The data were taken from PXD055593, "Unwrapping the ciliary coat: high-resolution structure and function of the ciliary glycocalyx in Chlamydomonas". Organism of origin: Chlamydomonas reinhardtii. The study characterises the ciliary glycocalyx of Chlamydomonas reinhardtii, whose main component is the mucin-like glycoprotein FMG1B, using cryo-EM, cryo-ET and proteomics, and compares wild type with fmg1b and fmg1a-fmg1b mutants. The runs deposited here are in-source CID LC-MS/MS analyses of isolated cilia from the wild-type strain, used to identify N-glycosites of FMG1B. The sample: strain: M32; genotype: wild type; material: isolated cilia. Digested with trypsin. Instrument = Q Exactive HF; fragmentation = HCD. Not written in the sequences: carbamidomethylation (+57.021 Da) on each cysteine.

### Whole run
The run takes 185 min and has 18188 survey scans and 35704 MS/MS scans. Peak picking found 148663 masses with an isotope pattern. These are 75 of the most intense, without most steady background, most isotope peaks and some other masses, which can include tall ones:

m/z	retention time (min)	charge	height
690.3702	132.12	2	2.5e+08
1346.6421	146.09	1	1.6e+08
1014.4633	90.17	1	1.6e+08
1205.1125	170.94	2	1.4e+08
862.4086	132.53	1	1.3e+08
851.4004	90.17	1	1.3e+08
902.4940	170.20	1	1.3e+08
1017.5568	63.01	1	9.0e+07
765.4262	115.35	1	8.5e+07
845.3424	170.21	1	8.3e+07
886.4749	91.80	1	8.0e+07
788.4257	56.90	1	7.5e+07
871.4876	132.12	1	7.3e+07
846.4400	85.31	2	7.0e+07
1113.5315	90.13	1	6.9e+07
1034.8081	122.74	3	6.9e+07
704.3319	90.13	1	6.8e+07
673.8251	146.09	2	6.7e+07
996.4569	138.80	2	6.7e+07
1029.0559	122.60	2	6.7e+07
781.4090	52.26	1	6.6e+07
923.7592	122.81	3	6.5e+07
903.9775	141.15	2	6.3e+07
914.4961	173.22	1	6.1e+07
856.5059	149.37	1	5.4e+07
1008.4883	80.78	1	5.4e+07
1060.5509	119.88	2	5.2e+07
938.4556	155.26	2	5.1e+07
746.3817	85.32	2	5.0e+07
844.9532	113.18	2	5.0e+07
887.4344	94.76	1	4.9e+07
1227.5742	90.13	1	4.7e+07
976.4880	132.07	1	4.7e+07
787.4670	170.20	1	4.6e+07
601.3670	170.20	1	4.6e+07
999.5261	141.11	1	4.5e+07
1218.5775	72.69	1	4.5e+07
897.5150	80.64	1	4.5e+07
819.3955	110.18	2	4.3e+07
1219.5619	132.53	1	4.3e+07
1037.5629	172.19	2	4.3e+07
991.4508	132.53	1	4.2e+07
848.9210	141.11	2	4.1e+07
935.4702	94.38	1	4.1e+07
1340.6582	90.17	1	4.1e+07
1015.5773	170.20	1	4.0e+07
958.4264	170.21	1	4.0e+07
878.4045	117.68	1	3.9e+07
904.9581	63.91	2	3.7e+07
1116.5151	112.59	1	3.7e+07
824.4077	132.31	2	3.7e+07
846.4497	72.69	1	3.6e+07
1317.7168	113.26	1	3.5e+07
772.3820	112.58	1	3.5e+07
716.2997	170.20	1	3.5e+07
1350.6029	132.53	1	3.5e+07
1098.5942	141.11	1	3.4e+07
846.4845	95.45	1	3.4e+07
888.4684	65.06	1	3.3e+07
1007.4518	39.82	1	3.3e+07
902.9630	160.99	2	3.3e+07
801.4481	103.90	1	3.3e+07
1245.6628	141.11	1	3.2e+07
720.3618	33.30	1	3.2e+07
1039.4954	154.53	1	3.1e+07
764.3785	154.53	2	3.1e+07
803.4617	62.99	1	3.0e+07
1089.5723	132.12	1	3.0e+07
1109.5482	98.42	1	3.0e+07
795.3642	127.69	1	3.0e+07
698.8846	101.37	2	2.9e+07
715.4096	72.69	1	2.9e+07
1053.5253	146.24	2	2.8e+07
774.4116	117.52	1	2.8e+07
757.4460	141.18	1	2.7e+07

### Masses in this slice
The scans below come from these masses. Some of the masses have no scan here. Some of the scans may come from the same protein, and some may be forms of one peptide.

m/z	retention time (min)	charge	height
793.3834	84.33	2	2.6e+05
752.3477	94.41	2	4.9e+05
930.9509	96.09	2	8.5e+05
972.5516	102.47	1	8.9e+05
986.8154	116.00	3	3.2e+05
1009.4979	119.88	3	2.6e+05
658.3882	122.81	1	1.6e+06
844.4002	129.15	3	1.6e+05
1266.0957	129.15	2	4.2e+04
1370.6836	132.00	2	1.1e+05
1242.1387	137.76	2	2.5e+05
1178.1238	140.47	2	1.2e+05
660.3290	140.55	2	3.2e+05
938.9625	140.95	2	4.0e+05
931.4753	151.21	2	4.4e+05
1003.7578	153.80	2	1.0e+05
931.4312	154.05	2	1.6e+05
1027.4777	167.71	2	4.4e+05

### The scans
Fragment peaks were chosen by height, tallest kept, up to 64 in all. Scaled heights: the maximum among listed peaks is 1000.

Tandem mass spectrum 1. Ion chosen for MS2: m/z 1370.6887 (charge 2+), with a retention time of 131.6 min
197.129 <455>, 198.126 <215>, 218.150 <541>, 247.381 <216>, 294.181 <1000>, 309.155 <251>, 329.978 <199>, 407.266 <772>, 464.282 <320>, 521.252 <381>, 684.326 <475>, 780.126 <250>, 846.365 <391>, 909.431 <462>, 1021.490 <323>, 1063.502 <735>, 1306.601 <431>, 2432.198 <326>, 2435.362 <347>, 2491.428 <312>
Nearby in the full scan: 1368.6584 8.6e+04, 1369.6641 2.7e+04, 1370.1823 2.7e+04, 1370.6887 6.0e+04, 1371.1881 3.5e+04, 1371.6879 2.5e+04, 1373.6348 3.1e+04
Matched peaks: {"y2 +AK": 218.150, "y5 +STD": 521.252, "y6 +Y": 684.326, "y9 +PGA": 909.431, "y11 +PG": 1063.502, "b5": 464.282, "internal VPP": 294.181, "internal PGPG": 309.155, "internal PPVL": 407.266}
Rank 1: IGVPPVLGAGEGGEGLGDTPGPGAYSTDAK picked at isotope +1
Confidence in the match: 60%
Competing matches: none in contention

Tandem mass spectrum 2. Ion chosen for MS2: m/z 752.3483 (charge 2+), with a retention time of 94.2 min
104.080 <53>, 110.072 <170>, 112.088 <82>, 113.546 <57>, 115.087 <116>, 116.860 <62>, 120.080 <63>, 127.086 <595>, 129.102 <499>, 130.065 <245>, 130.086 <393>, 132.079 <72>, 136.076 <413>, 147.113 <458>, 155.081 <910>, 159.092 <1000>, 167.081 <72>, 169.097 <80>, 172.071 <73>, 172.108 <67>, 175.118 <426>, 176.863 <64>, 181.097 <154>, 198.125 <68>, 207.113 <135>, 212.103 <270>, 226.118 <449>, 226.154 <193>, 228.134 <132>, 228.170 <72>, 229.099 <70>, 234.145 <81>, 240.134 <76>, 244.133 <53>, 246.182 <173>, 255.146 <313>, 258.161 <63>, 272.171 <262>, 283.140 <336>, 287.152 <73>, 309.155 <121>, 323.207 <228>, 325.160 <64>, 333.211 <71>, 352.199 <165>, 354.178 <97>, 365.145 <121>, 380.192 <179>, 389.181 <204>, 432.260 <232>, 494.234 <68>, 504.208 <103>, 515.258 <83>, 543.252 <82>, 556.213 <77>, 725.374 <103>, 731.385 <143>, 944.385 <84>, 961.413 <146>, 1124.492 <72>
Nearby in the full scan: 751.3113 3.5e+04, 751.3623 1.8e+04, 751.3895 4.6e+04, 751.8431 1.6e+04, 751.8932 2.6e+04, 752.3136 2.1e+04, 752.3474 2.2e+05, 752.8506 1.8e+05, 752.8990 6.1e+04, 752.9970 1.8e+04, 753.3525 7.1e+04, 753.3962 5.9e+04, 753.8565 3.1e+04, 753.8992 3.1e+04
Matched peaks: {"y1 +K": 147.113, "y2 +V": 246.182, "y3 +W": 432.260, "y6 +GNQ": 731.385, "y9 +YDD": 1124.492, "b2 +PG": 155.081, "b4 +PG": 309.155, "b5 +A": 380.192, "b6 +Y": 543.252, "b10": 944.385, "y1-H2O": 129.102, "y1-NH3": 130.086, "y2-H2O": 228.170, "a2": 127.086, "a5": 352.199, "a6": 515.258, "internal GN": 172.071, "internal GPG": 212.103, "internal PGA": 226.118, "internal GPGA": 283.140, "internal PGAY": 389.181, "internal PGAYD": 504.208, "immonium Y": 136.076, "immonium W": 159.092}
Rank 1: PGPGAYDDGNQWVK
Confidence in the match: 99%
Competing matches: none in contention

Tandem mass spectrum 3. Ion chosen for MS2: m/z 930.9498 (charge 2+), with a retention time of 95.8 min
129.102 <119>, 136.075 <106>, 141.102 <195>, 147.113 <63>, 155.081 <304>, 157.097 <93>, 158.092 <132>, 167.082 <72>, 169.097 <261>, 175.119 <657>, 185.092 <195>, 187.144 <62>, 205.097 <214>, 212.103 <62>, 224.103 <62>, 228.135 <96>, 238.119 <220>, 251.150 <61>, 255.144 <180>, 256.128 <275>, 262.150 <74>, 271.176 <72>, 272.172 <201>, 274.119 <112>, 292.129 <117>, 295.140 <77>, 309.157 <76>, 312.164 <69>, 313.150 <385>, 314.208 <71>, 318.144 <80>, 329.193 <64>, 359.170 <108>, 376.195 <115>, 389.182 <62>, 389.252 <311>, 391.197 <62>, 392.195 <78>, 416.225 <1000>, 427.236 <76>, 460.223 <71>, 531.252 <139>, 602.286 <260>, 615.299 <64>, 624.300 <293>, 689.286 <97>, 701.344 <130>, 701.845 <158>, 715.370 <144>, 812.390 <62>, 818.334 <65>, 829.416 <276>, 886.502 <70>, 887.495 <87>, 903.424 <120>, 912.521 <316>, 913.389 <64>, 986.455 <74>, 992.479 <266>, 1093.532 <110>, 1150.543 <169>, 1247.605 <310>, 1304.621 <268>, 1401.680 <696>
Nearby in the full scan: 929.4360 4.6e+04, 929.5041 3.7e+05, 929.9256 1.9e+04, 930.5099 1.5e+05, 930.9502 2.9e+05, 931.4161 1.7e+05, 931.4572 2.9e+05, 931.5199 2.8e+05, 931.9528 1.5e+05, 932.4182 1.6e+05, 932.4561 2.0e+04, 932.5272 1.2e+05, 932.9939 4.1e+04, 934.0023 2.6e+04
Matched peaks: {"y1 +R": 175.119, "y2 +P": 272.172, "y3 +G": 329.193, "y4 +S": 416.225, "y5 +D": 531.252, "y6 +A": 602.286, "y7 +L": 715.370, "y8 +N": 829.416, "y9 +Y": 992.479, "y10 +T": 1093.532, "y11 +G": 1150.543, "y12 +P": 1247.605, "y12²⁺": 624.300, "y13 +G": 1304.621, "y14 +P": 1401.680, "y14²⁺": 701.344, "b2 +FG": 205.097, "b3 +S": 292.129, "b4 +P": 389.182, "b5 +A": 460.223, "y1-NH3": 158.092, "y2-NH3": 255.144, "y3-NH3": 312.164, "y8-NH3": 812.390, "y12-H2O²⁺": 615.299, "b3-H2O": 274.119, "internal PA-CO": 141.102, "internal PG": 155.081, "internal SP-CO": 157.097, "internal SP-H2O": 167.082, "internal PA": 169.097, "internal SP": 185.092, "internal GPG": 212.103, "internal NL": 228.135, "internal SPA-H2O": 238.119, "internal SPA": 256.128, "internal PGPG": 309.157, "internal GSPA": 313.150, "internal YNL": 391.197, "immonium Y": 136.075, "y14²⁺ M+1": 701.845}
Rank 1: FGSPAPGPGTYNLADSGPR
Confidence in the match: 99%
Competing matches: none in contention

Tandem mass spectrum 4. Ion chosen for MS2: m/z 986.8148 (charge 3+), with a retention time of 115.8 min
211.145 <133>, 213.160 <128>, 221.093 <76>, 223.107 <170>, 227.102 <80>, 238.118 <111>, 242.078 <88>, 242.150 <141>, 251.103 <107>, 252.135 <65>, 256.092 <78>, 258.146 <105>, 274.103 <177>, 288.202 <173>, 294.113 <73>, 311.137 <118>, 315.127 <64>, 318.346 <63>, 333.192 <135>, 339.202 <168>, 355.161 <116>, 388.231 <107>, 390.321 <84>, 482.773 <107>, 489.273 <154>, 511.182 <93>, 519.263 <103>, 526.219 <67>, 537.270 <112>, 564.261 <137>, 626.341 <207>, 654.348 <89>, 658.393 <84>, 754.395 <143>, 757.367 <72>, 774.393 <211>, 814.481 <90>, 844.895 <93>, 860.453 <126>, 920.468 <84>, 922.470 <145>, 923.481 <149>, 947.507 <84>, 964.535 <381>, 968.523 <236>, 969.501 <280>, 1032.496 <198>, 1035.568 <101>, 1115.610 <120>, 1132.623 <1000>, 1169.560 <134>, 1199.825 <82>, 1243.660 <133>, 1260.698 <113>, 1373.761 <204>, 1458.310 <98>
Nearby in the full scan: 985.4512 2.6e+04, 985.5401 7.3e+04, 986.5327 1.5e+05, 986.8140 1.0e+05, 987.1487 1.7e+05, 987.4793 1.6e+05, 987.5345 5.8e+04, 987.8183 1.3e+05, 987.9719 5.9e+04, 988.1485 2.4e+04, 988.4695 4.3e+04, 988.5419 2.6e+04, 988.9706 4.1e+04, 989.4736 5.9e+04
Matched peaks: {"y4": 388.231, "y5 +T": 489.273, "y6 +H": 626.341, "y7 +Q": 754.395, "y9 +PL": 964.535, "y9²⁺": 482.773, "y10 +A": 1035.568, "y11 +P": 1132.623, "y12 +Q": 1260.698, "y13 +L": 1373.761, "b3 +GES": 274.103, "y9-NH3": 947.507, "y11-NH3": 1115.610, "y12-NH3": 1243.660, "b3-H2O": 256.092, "internal GSL": 258.146, "internal LQP": 339.202}
Rank 1: GESYGYEEAQDGSLVLQPAPLQHTGVGR
Confidence in the match: 90%
Competing matches: none in contention

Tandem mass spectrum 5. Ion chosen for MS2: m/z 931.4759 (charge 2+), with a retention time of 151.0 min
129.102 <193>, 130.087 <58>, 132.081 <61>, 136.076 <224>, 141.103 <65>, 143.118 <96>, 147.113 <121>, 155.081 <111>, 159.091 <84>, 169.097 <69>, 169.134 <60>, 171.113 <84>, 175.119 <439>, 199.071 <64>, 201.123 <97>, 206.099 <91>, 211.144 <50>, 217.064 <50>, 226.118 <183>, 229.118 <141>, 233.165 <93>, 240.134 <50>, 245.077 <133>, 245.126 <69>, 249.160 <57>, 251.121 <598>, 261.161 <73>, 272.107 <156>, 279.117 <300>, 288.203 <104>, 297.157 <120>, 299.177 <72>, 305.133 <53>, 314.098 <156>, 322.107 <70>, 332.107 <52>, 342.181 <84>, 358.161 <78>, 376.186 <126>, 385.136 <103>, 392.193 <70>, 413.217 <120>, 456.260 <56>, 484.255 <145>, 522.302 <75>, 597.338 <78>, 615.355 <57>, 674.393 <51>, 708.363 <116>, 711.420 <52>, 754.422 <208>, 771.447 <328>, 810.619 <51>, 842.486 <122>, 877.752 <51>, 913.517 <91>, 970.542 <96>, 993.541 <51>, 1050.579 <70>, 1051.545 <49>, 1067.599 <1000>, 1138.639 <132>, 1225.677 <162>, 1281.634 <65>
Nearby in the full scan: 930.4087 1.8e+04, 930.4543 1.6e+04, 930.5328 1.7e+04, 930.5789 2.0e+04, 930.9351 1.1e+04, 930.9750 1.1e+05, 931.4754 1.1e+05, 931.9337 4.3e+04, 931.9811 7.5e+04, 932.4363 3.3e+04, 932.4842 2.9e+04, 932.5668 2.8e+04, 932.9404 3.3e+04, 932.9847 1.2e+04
Matched peaks: {"y1 +R": 175.119, "y2 +L": 288.203, "y6": 674.393, "y7 +P": 771.447, "y8 +A": 842.486, "y9 +A": 913.517, "y10 +G": 970.542, "y11 +P": 1067.599, "y12 +A": 1138.639, "y13 +S": 1225.677, "b2 +MF": 279.117, "b3 +L": 392.193, "y7-NH3": 754.422, "y11-NH3": 1050.579, "a2": 251.121, "internal AP-CO": 141.103, "internal PG": 155.081, "internal AP": 169.097, "internal LD-CO": 201.123, "internal APG": 226.118, "internal LD": 229.118, "internal FL-CO": 233.165, "internal AAP": 240.134, "internal DE": 245.077, "internal PF": 245.126, "internal FL": 261.161, "internal APGA": 297.157, "internal DES-H2O": 314.098, "internal DES": 332.107, "internal PPF": 342.181, "internal LDE": 358.161, "internal FLD": 376.186, "internal APPF": 413.217, "internal PPFAA": 484.255, "internal PPFAAL": 597.338}
Rank 1: MFLDESAPGAAPPFAALR picked at isotope +1
Confidence in the match: 99%
Competing matches: none in contention

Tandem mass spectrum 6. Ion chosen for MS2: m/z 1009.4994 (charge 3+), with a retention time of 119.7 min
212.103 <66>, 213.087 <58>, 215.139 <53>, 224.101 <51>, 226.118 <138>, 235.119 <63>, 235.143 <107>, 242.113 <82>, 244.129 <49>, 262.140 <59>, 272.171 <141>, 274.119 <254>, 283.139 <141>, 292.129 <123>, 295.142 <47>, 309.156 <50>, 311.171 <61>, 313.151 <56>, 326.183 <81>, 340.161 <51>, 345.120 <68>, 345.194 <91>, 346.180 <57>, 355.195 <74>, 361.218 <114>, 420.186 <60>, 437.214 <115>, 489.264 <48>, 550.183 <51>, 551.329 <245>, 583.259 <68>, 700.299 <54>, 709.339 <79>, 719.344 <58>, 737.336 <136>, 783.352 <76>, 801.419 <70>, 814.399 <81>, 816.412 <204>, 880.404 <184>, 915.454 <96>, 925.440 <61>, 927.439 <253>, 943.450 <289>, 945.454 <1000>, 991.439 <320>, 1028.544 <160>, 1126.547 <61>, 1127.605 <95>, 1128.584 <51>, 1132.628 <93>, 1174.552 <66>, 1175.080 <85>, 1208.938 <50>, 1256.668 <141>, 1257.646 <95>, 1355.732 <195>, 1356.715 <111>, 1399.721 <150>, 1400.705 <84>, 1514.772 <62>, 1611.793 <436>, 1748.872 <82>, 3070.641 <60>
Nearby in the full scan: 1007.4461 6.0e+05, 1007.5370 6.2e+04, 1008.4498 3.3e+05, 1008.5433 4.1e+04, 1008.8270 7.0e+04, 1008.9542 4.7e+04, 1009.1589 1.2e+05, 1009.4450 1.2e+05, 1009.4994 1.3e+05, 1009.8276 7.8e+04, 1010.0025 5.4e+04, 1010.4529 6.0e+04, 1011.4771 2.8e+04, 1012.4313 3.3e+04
Matched peaks: {"y4": 551.329, "y12": 1399.721, "y13 +D": 1514.772, "y14 +P": 1611.793, "y15 +H": 1748.872, "y21²⁺": 1174.552, "b3 +FGS": 292.129, "b3-H2O": 274.119, "b20-NH3²⁺": 925.440}
Rank 1: FGSVGSAAPGPGQYHPDAVASLEYDTFKR picked at isotope +2
Confidence in the match: 90%
Competing matches: none in contention

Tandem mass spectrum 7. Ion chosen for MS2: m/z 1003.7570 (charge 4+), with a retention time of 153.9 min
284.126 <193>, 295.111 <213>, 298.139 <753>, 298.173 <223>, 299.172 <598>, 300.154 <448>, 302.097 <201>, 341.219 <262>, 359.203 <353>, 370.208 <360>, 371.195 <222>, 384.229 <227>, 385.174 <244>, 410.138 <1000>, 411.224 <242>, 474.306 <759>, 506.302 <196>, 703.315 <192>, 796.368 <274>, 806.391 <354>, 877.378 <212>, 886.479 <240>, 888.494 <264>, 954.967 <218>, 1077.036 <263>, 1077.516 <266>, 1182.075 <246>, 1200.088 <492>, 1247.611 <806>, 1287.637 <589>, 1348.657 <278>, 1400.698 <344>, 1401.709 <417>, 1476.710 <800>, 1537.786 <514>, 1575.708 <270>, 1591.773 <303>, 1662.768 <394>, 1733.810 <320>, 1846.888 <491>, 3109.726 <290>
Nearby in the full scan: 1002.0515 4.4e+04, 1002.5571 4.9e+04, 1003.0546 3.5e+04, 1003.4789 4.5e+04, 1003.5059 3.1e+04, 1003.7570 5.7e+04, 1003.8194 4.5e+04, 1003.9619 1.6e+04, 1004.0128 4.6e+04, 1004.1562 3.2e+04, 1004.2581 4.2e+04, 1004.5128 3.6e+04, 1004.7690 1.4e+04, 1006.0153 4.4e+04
Matched peaks: {"y14": 1287.637, "y15 +L": 1400.698, "y16 +H": 1537.786, "y24²⁺": 1200.088, "b3 +VQA": 299.172, "b4 +A": 370.208, "b9": 886.479, "y25-H2O²⁺": 1247.611, "internal GEL": 300.154, "internal EDG": 302.097, "y15 M+1": 1401.709}
Rank 1: VQAAINAAFAEDGELIFVGSEQN(+0.98)VHLGDASAAAARPDSAK
Confidence in the match: 30%
Competing matches: VQAAINAAFAEDGELIFVGSEQNVHLGDASAAAARPDSAK picked at isotope +1 [15%]; VQAAINAAFAEDGELIFVGSEQ(+0.98)NVHLGDASAAAARPDSAK [10%]

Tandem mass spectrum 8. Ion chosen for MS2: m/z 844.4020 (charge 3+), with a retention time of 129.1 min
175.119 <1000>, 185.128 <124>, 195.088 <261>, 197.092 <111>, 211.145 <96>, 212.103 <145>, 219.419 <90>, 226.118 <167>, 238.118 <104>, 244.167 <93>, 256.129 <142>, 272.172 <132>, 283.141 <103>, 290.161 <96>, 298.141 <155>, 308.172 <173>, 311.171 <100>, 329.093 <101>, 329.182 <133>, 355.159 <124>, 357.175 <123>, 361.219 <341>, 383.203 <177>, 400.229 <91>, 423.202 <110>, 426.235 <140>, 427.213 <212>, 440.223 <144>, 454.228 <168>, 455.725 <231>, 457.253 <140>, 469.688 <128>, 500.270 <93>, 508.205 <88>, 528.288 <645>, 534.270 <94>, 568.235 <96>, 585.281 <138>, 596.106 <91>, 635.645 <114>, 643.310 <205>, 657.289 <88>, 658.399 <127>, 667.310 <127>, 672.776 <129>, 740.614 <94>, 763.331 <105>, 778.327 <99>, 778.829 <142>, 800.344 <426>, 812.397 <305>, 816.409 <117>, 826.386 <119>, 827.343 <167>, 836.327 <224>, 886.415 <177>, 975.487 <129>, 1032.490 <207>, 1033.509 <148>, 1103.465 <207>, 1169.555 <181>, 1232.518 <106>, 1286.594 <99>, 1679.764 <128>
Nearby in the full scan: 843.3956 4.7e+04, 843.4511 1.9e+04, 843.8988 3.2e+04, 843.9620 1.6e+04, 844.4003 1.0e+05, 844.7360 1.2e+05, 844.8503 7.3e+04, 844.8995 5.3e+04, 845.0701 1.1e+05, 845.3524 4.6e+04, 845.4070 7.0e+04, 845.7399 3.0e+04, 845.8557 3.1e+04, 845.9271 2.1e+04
Matched peaks: {"y1 +R": 175.119, "y3 +PQ": 400.229, "y4 +G": 457.253, "y5 +A": 528.288, "y6 +D": 643.310, "y8 +GW": 886.415, "y10 +GC": 1103.465, "y11 +E": 1232.518, "b3 +PAE": 298.141, "b4 +G": 355.159, "b5 +V": 454.228, "b8²⁺ +YVH": 427.213, "b9²⁺ +G": 455.725, "y3-NH3": 383.203, "y4-NH3": 440.223, "a5": 426.235, "internal AGP": 226.118, "internal GPQ": 283.141, "internal HGL": 308.172, "internal AEGV": 357.175}
Rank 1: PAEGVYVHGLYLEGCGWDAGPQR
Confidence in the match: 99%
Competing matches: none in contention

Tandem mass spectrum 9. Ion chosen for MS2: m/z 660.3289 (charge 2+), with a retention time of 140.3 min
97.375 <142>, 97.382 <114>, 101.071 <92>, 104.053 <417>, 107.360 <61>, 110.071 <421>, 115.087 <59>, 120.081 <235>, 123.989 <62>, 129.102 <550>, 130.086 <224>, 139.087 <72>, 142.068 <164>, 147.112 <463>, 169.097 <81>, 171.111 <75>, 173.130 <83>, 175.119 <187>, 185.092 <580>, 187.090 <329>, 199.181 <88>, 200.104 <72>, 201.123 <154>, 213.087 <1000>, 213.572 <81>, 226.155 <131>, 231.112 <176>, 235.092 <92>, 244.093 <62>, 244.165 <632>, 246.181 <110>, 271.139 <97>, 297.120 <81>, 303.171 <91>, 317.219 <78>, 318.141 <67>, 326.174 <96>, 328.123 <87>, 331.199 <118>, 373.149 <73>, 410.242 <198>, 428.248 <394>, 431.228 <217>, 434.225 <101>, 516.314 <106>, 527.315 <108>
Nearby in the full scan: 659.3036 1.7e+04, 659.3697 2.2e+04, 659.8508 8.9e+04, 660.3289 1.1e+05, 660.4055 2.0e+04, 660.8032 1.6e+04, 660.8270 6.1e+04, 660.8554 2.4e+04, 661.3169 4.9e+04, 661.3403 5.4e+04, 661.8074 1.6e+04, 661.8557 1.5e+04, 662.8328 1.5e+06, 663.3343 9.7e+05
Matched peaks: {"y1 +K": 147.112, "y2 +V": 246.181, "y3 +A": 317.219, "y6 +GAA": 516.314, "b2 +PD": 213.087, "b3 +L": 326.174, "y1-H2O": 129.102, "y1-NH3": 130.086, "a2": 185.092, "internal GAA": 200.104, "internal DGA": 244.093, "internal GAAA": 271.139, "immonium F": 120.081}
Rank 1: PDLTDFDGAAAVK
Confidence in the match: 99%
Competing matches: none in contention

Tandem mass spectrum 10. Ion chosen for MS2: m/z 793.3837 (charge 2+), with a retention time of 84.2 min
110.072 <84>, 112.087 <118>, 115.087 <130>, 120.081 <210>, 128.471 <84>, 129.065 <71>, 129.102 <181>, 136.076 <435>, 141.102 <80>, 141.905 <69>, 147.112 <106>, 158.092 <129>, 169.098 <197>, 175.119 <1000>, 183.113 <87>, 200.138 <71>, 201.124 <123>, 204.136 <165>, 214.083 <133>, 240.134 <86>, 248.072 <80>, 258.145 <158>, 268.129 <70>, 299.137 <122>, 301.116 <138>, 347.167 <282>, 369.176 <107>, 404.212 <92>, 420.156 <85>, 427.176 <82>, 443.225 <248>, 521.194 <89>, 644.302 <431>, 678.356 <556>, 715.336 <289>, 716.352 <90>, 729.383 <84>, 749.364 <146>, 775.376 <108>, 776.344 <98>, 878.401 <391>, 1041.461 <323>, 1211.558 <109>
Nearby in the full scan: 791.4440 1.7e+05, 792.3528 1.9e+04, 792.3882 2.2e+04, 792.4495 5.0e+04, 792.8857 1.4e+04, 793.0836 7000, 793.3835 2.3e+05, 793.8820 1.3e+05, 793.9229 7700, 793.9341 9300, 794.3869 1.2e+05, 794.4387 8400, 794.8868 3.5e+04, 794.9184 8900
Matched peaks: {"y1 +R": 175.119, "y3 +GD": 347.167, "y6 +PAE": 644.302, "y7 +A": 715.336, "y8 +Y": 878.401, "y9 +Y": 1041.461, "y11 +GL": 1211.558, "b2 +LS": 201.124, "y1-NH3": 158.092, "b2-H2O": 183.113, "internal AP-CO": 141.102, "internal AP": 169.098, "internal APA": 240.134, "internal SGL": 258.145, "internal APAE": 369.176, "immonium R-NH3": 112.087, "immonium Y": 136.076}
Rank 1: LSSSGLYYAPAEGDR
Confidence in the match: 99%
Competing matches: none in contention

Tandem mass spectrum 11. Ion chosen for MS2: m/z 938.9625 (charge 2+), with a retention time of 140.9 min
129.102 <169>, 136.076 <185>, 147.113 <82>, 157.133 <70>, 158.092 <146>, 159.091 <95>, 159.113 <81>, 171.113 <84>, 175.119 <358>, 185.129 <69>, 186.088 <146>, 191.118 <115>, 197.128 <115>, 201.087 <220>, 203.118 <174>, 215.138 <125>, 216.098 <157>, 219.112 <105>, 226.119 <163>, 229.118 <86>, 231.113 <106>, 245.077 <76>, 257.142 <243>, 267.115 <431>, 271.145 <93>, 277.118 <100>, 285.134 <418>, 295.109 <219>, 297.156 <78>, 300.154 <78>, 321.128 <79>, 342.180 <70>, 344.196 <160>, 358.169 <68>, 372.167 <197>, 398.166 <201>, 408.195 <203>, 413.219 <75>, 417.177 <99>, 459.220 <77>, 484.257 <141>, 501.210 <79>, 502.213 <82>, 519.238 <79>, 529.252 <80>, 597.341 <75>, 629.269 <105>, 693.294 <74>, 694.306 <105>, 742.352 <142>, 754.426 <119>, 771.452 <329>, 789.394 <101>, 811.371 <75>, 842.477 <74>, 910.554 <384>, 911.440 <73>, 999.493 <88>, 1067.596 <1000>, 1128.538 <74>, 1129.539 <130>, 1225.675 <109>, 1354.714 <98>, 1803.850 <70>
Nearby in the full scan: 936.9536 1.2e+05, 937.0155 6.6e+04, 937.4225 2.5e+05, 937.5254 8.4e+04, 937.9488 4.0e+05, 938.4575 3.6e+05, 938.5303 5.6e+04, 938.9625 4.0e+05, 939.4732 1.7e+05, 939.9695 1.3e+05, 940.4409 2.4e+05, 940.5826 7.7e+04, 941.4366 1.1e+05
Matched peaks: {"y1 +R": 175.119, "y7": 771.452, "y8 +A": 842.477, "y11 +PGA": 1067.596, "y13 +SA": 1225.675, "y14 +E": 1354.714, "b2 +M(+15.99)F": 295.109, "b3 +L": 408.195, "y1-NH3": 158.092, "y7-NH3": 754.426, "b2-CH4SO": 231.113, "b3-CH4SO": 344.196, "a2": 267.115, "internal APG": 226.119, "internal APGA": 297.156, "internal PPF": 342.180, "internal APPF": 413.219, "internal PPFAA": 484.257, "internal PPFAAL": 597.341}
Rank 1: M(+15.99)FLDESAPGAAPPFAALR
Confidence in the match: 90%
Competing matches: none in contention

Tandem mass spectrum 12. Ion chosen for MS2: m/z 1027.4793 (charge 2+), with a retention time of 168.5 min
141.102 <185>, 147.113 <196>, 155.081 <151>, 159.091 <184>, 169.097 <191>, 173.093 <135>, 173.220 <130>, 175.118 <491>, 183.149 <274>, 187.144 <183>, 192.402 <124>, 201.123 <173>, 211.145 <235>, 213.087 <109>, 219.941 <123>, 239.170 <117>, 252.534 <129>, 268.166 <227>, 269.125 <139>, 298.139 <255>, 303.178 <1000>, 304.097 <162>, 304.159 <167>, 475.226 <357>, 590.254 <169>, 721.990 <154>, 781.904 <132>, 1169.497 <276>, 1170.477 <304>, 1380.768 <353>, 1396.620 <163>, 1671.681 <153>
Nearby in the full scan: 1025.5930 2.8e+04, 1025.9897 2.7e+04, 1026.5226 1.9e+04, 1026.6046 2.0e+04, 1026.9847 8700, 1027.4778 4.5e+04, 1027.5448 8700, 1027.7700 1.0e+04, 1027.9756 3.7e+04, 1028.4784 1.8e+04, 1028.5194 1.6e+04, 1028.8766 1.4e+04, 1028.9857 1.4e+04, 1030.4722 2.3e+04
Matched peaks: {"y1 +R": 175.118, "y2 +Q": 303.178, "y4 +GD": 475.226, "y5 +D": 590.254, "y10": 1169.497, "y12 +NI": 1396.620, "internal GPL": 268.166, "immonium W": 159.091}
Rank 1: FGPLGWNIPYGFDDGDQR
Confidence in the match: 90%
Competing matches: none in contention

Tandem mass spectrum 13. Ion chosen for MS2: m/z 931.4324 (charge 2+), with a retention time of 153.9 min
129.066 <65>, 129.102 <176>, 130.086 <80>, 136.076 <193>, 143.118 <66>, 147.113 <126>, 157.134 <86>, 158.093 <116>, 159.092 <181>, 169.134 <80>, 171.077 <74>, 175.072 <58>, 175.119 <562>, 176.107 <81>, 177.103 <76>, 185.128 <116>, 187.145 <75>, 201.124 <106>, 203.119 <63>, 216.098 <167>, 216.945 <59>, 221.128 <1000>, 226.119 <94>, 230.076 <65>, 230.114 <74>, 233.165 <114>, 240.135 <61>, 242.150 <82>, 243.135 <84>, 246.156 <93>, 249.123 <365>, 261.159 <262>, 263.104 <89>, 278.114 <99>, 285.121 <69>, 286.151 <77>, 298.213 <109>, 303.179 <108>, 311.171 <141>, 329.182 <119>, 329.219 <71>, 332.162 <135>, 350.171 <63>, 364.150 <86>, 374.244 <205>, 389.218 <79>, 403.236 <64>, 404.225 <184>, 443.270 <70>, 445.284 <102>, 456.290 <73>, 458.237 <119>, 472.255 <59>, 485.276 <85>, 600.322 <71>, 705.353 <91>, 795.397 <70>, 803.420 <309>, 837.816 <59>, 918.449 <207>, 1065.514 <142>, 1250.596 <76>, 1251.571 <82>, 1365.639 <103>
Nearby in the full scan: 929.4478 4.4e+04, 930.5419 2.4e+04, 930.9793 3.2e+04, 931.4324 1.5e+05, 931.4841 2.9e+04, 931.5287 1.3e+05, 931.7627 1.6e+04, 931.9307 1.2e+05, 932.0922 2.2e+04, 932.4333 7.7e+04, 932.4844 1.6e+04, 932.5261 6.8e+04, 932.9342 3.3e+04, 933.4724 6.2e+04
Matched peaks: {"y1 +R": 175.119, "y2 +Q": 303.179, "y3 +T": 404.225, "y6 +WNV": 803.420, "y7 +D": 918.449, "y8 +F": 1065.514, "y10 +NA": 1250.596, "y11 +D": 1365.639, "b2 +TF": 249.123, "b3 +T": 350.171, "y1-NH3": 158.093, "y2-NH3": 286.151, "y4-H2O": 485.276, "y5-NH3": 600.322, "b3-H2O": 332.162, "a2": 221.128, "internal VT": 201.124, "internal DN": 230.076, "internal TQ": 230.114, "internal FD": 263.104, "internal VTQ-H2O": 311.171, "internal VTQ": 329.182, "internal TFD": 364.150, "immonium W": 159.092}
Rank 1: TFTFDNAFDWNVTQR
Confidence in the match: 99%
Competing matches: none in contention

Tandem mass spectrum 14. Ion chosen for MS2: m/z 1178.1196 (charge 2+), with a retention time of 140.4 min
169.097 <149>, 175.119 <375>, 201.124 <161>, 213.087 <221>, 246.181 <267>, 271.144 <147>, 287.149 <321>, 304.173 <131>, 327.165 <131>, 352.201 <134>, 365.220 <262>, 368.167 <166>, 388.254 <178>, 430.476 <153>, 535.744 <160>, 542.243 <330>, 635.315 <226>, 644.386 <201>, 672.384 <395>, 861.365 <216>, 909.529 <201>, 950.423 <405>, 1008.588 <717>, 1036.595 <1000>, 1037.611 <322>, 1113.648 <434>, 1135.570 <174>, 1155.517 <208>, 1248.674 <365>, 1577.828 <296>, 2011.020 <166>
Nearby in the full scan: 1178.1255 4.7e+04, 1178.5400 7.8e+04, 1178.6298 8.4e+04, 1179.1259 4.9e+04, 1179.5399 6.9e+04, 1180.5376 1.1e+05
Matched peaks: {"y2 +VK": 246.181, "y4 +AA": 388.254, "b2 +FR": 304.173, "b6": 672.384, "b10": 1036.595, "b12 +PD": 1248.674, "b15 +LTD": 1577.828, "b2-NH3": 287.149, "a6": 644.386, "internal PPAV": 365.220, "internal PDLTD": 542.243}
Rank 1: FRPVTAPPAVPDLTDFDGAAAVK
Confidence in the match: 90%
Competing matches: none in contention

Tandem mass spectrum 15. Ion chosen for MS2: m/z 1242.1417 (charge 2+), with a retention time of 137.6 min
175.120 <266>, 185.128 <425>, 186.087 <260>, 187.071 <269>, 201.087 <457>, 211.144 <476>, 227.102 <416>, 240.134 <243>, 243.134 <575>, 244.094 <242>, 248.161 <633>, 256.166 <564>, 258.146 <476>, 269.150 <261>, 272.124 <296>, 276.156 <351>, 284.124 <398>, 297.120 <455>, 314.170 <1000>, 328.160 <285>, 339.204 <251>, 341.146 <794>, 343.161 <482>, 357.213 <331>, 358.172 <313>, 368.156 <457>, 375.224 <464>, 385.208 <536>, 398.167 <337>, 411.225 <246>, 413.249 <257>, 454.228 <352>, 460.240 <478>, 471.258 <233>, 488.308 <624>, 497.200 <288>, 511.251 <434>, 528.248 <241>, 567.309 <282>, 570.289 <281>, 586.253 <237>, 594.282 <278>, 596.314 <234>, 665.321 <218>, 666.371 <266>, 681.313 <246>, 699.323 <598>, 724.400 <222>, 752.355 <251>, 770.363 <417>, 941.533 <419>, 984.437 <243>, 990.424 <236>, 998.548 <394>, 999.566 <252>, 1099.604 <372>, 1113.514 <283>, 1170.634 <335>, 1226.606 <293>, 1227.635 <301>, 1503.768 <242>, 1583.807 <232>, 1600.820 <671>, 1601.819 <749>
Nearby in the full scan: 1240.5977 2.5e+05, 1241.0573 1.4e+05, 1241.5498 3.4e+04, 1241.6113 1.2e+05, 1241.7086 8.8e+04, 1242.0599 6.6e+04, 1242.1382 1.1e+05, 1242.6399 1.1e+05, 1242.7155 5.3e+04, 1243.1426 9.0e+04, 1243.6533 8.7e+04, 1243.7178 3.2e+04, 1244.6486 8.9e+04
Matched peaks: {"y2 +EK": 276.156, "y3 +V": 375.224, "y4 +I": 488.308, "y9": 941.533, "y10 +G": 998.548, "y11 +T": 1099.604, "y12 +A": 1170.634, "y15 +EGF": 1503.768, "y16 +P": 1600.820, "b3 +AAL": 256.166, "b4 +E": 385.208, "b8": 699.323, "b9 +A": 770.363, "y2-H2O": 258.146, "y3-H2O": 357.213, "y16-NH3": 1583.807, "b8-H2O": 681.313, "b9-H2O": 752.355, "internal GGA": 186.087, "internal EGG": 244.094, "internal PEG": 284.124, "internal ALE": 314.170, "internal GALP": 339.204, "internal PGGE": 341.146, "internal ALPE": 411.225, "internal PGGEI": 454.228, "y16 M+1": 1601.819}
Rank 1: AALEAEGGALPEGFATGPGGEIIVEK
Confidence in the match: 99%
Competing matches: none in contention

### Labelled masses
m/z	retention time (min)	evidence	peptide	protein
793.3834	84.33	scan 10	LSSSGLYYAPAEGDR	AAA+ ATPase domain-containing protein (A0A2K3CUR8)
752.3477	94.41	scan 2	PGPGAYDDGNQWVK	Uncharacterized protein (A0A2K3DFZ1)
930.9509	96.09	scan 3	FGSPAPGPGTYNLADSGPR	Uncharacterized protein (A0A2K3DFZ1)
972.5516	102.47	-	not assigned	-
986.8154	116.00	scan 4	GESYGYEEAQDGSLVLQPAPLQHTGVGR	Uncharacterized protein (A0A2K3DFZ1)
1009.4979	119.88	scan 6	FGSVGSAAPGPGQYHPDAVASLEYDTFKR picked at isotope +2	Uncharacterized protein (A0A2K3DFZ1)
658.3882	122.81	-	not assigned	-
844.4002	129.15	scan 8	PAEGVYVHGLYLEGCGWDAGPQR	AAA+ ATPase domain-containing protein (A0A2K3CUR8)
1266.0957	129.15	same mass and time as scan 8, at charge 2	PAEGVYVHGLYLEGCGWDAGPQR	AAA+ ATPase domain-containing protein (A0A2K3CUR8)
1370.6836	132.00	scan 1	IGVPPVLGAGEGGEGLGDTPGPGAYSTDAK picked at isotope +1 (uncertain)	Uncharacterized protein (A0A2K3DFZ1), if the peptide is right
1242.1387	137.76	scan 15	AALEAEGGALPEGFATGPGGEIIVEK	FLA8
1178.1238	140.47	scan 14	FRPVTAPPAVPDLTDFDGAAAVK	Uncharacterized protein (A0A2K3DFZ1)
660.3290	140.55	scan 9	PDLTDFDGAAAVK	Uncharacterized protein (A0A2K3DFZ1)
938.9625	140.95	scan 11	M(+15.99)FLDESAPGAAPPFAALR	AAA+ ATPase domain-containing protein (A0A2K3CUR8)
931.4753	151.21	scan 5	MFLDESAPGAAPPFAALR picked at isotope +1	AAA+ ATPase domain-containing protein (A0A2K3CUR8)
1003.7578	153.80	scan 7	VQAAINAAFAEDGELIFVGSEQN(+0.98)VHLGDASAAAARPDSAK (only a guess)	FLA8, if the peptide is right
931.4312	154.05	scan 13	TFTFDNAFDWNVTQR	FLA8
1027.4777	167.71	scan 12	FGPLGWNIPYGFDDGDQR	AAA+ ATPase domain-containing protein (A0A2K3CUR8)

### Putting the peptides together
- Scans 2, 3, 4, 6, 9 and 14: 6 peptides of Uncharacterized protein (CHLRE_09g415650v5, A0A2K3DFZ1). These scans cover residues 108-121, 154-181, 216-234, 370-398 and 479-501 of its 613 residues. Scan 1 may belong here too.
- Scans 5, 8, 10, 11 and 12: 4 peptides of AAA+ ATPase domain-containing protein (CHLRE_16g685450v5, A0A2K3CUR8). These scans cover residues 3768-3785, 3793-3810, 3851-3865 and 4104-4126 of its 4209 residues.
- Scans 13 and 15: 2 peptides of Kinesin-like protein (FLA8, A7LGV1). These scans cover residues 52-66 and 363-388 of its 768 residues. Scan 7 may belong here too.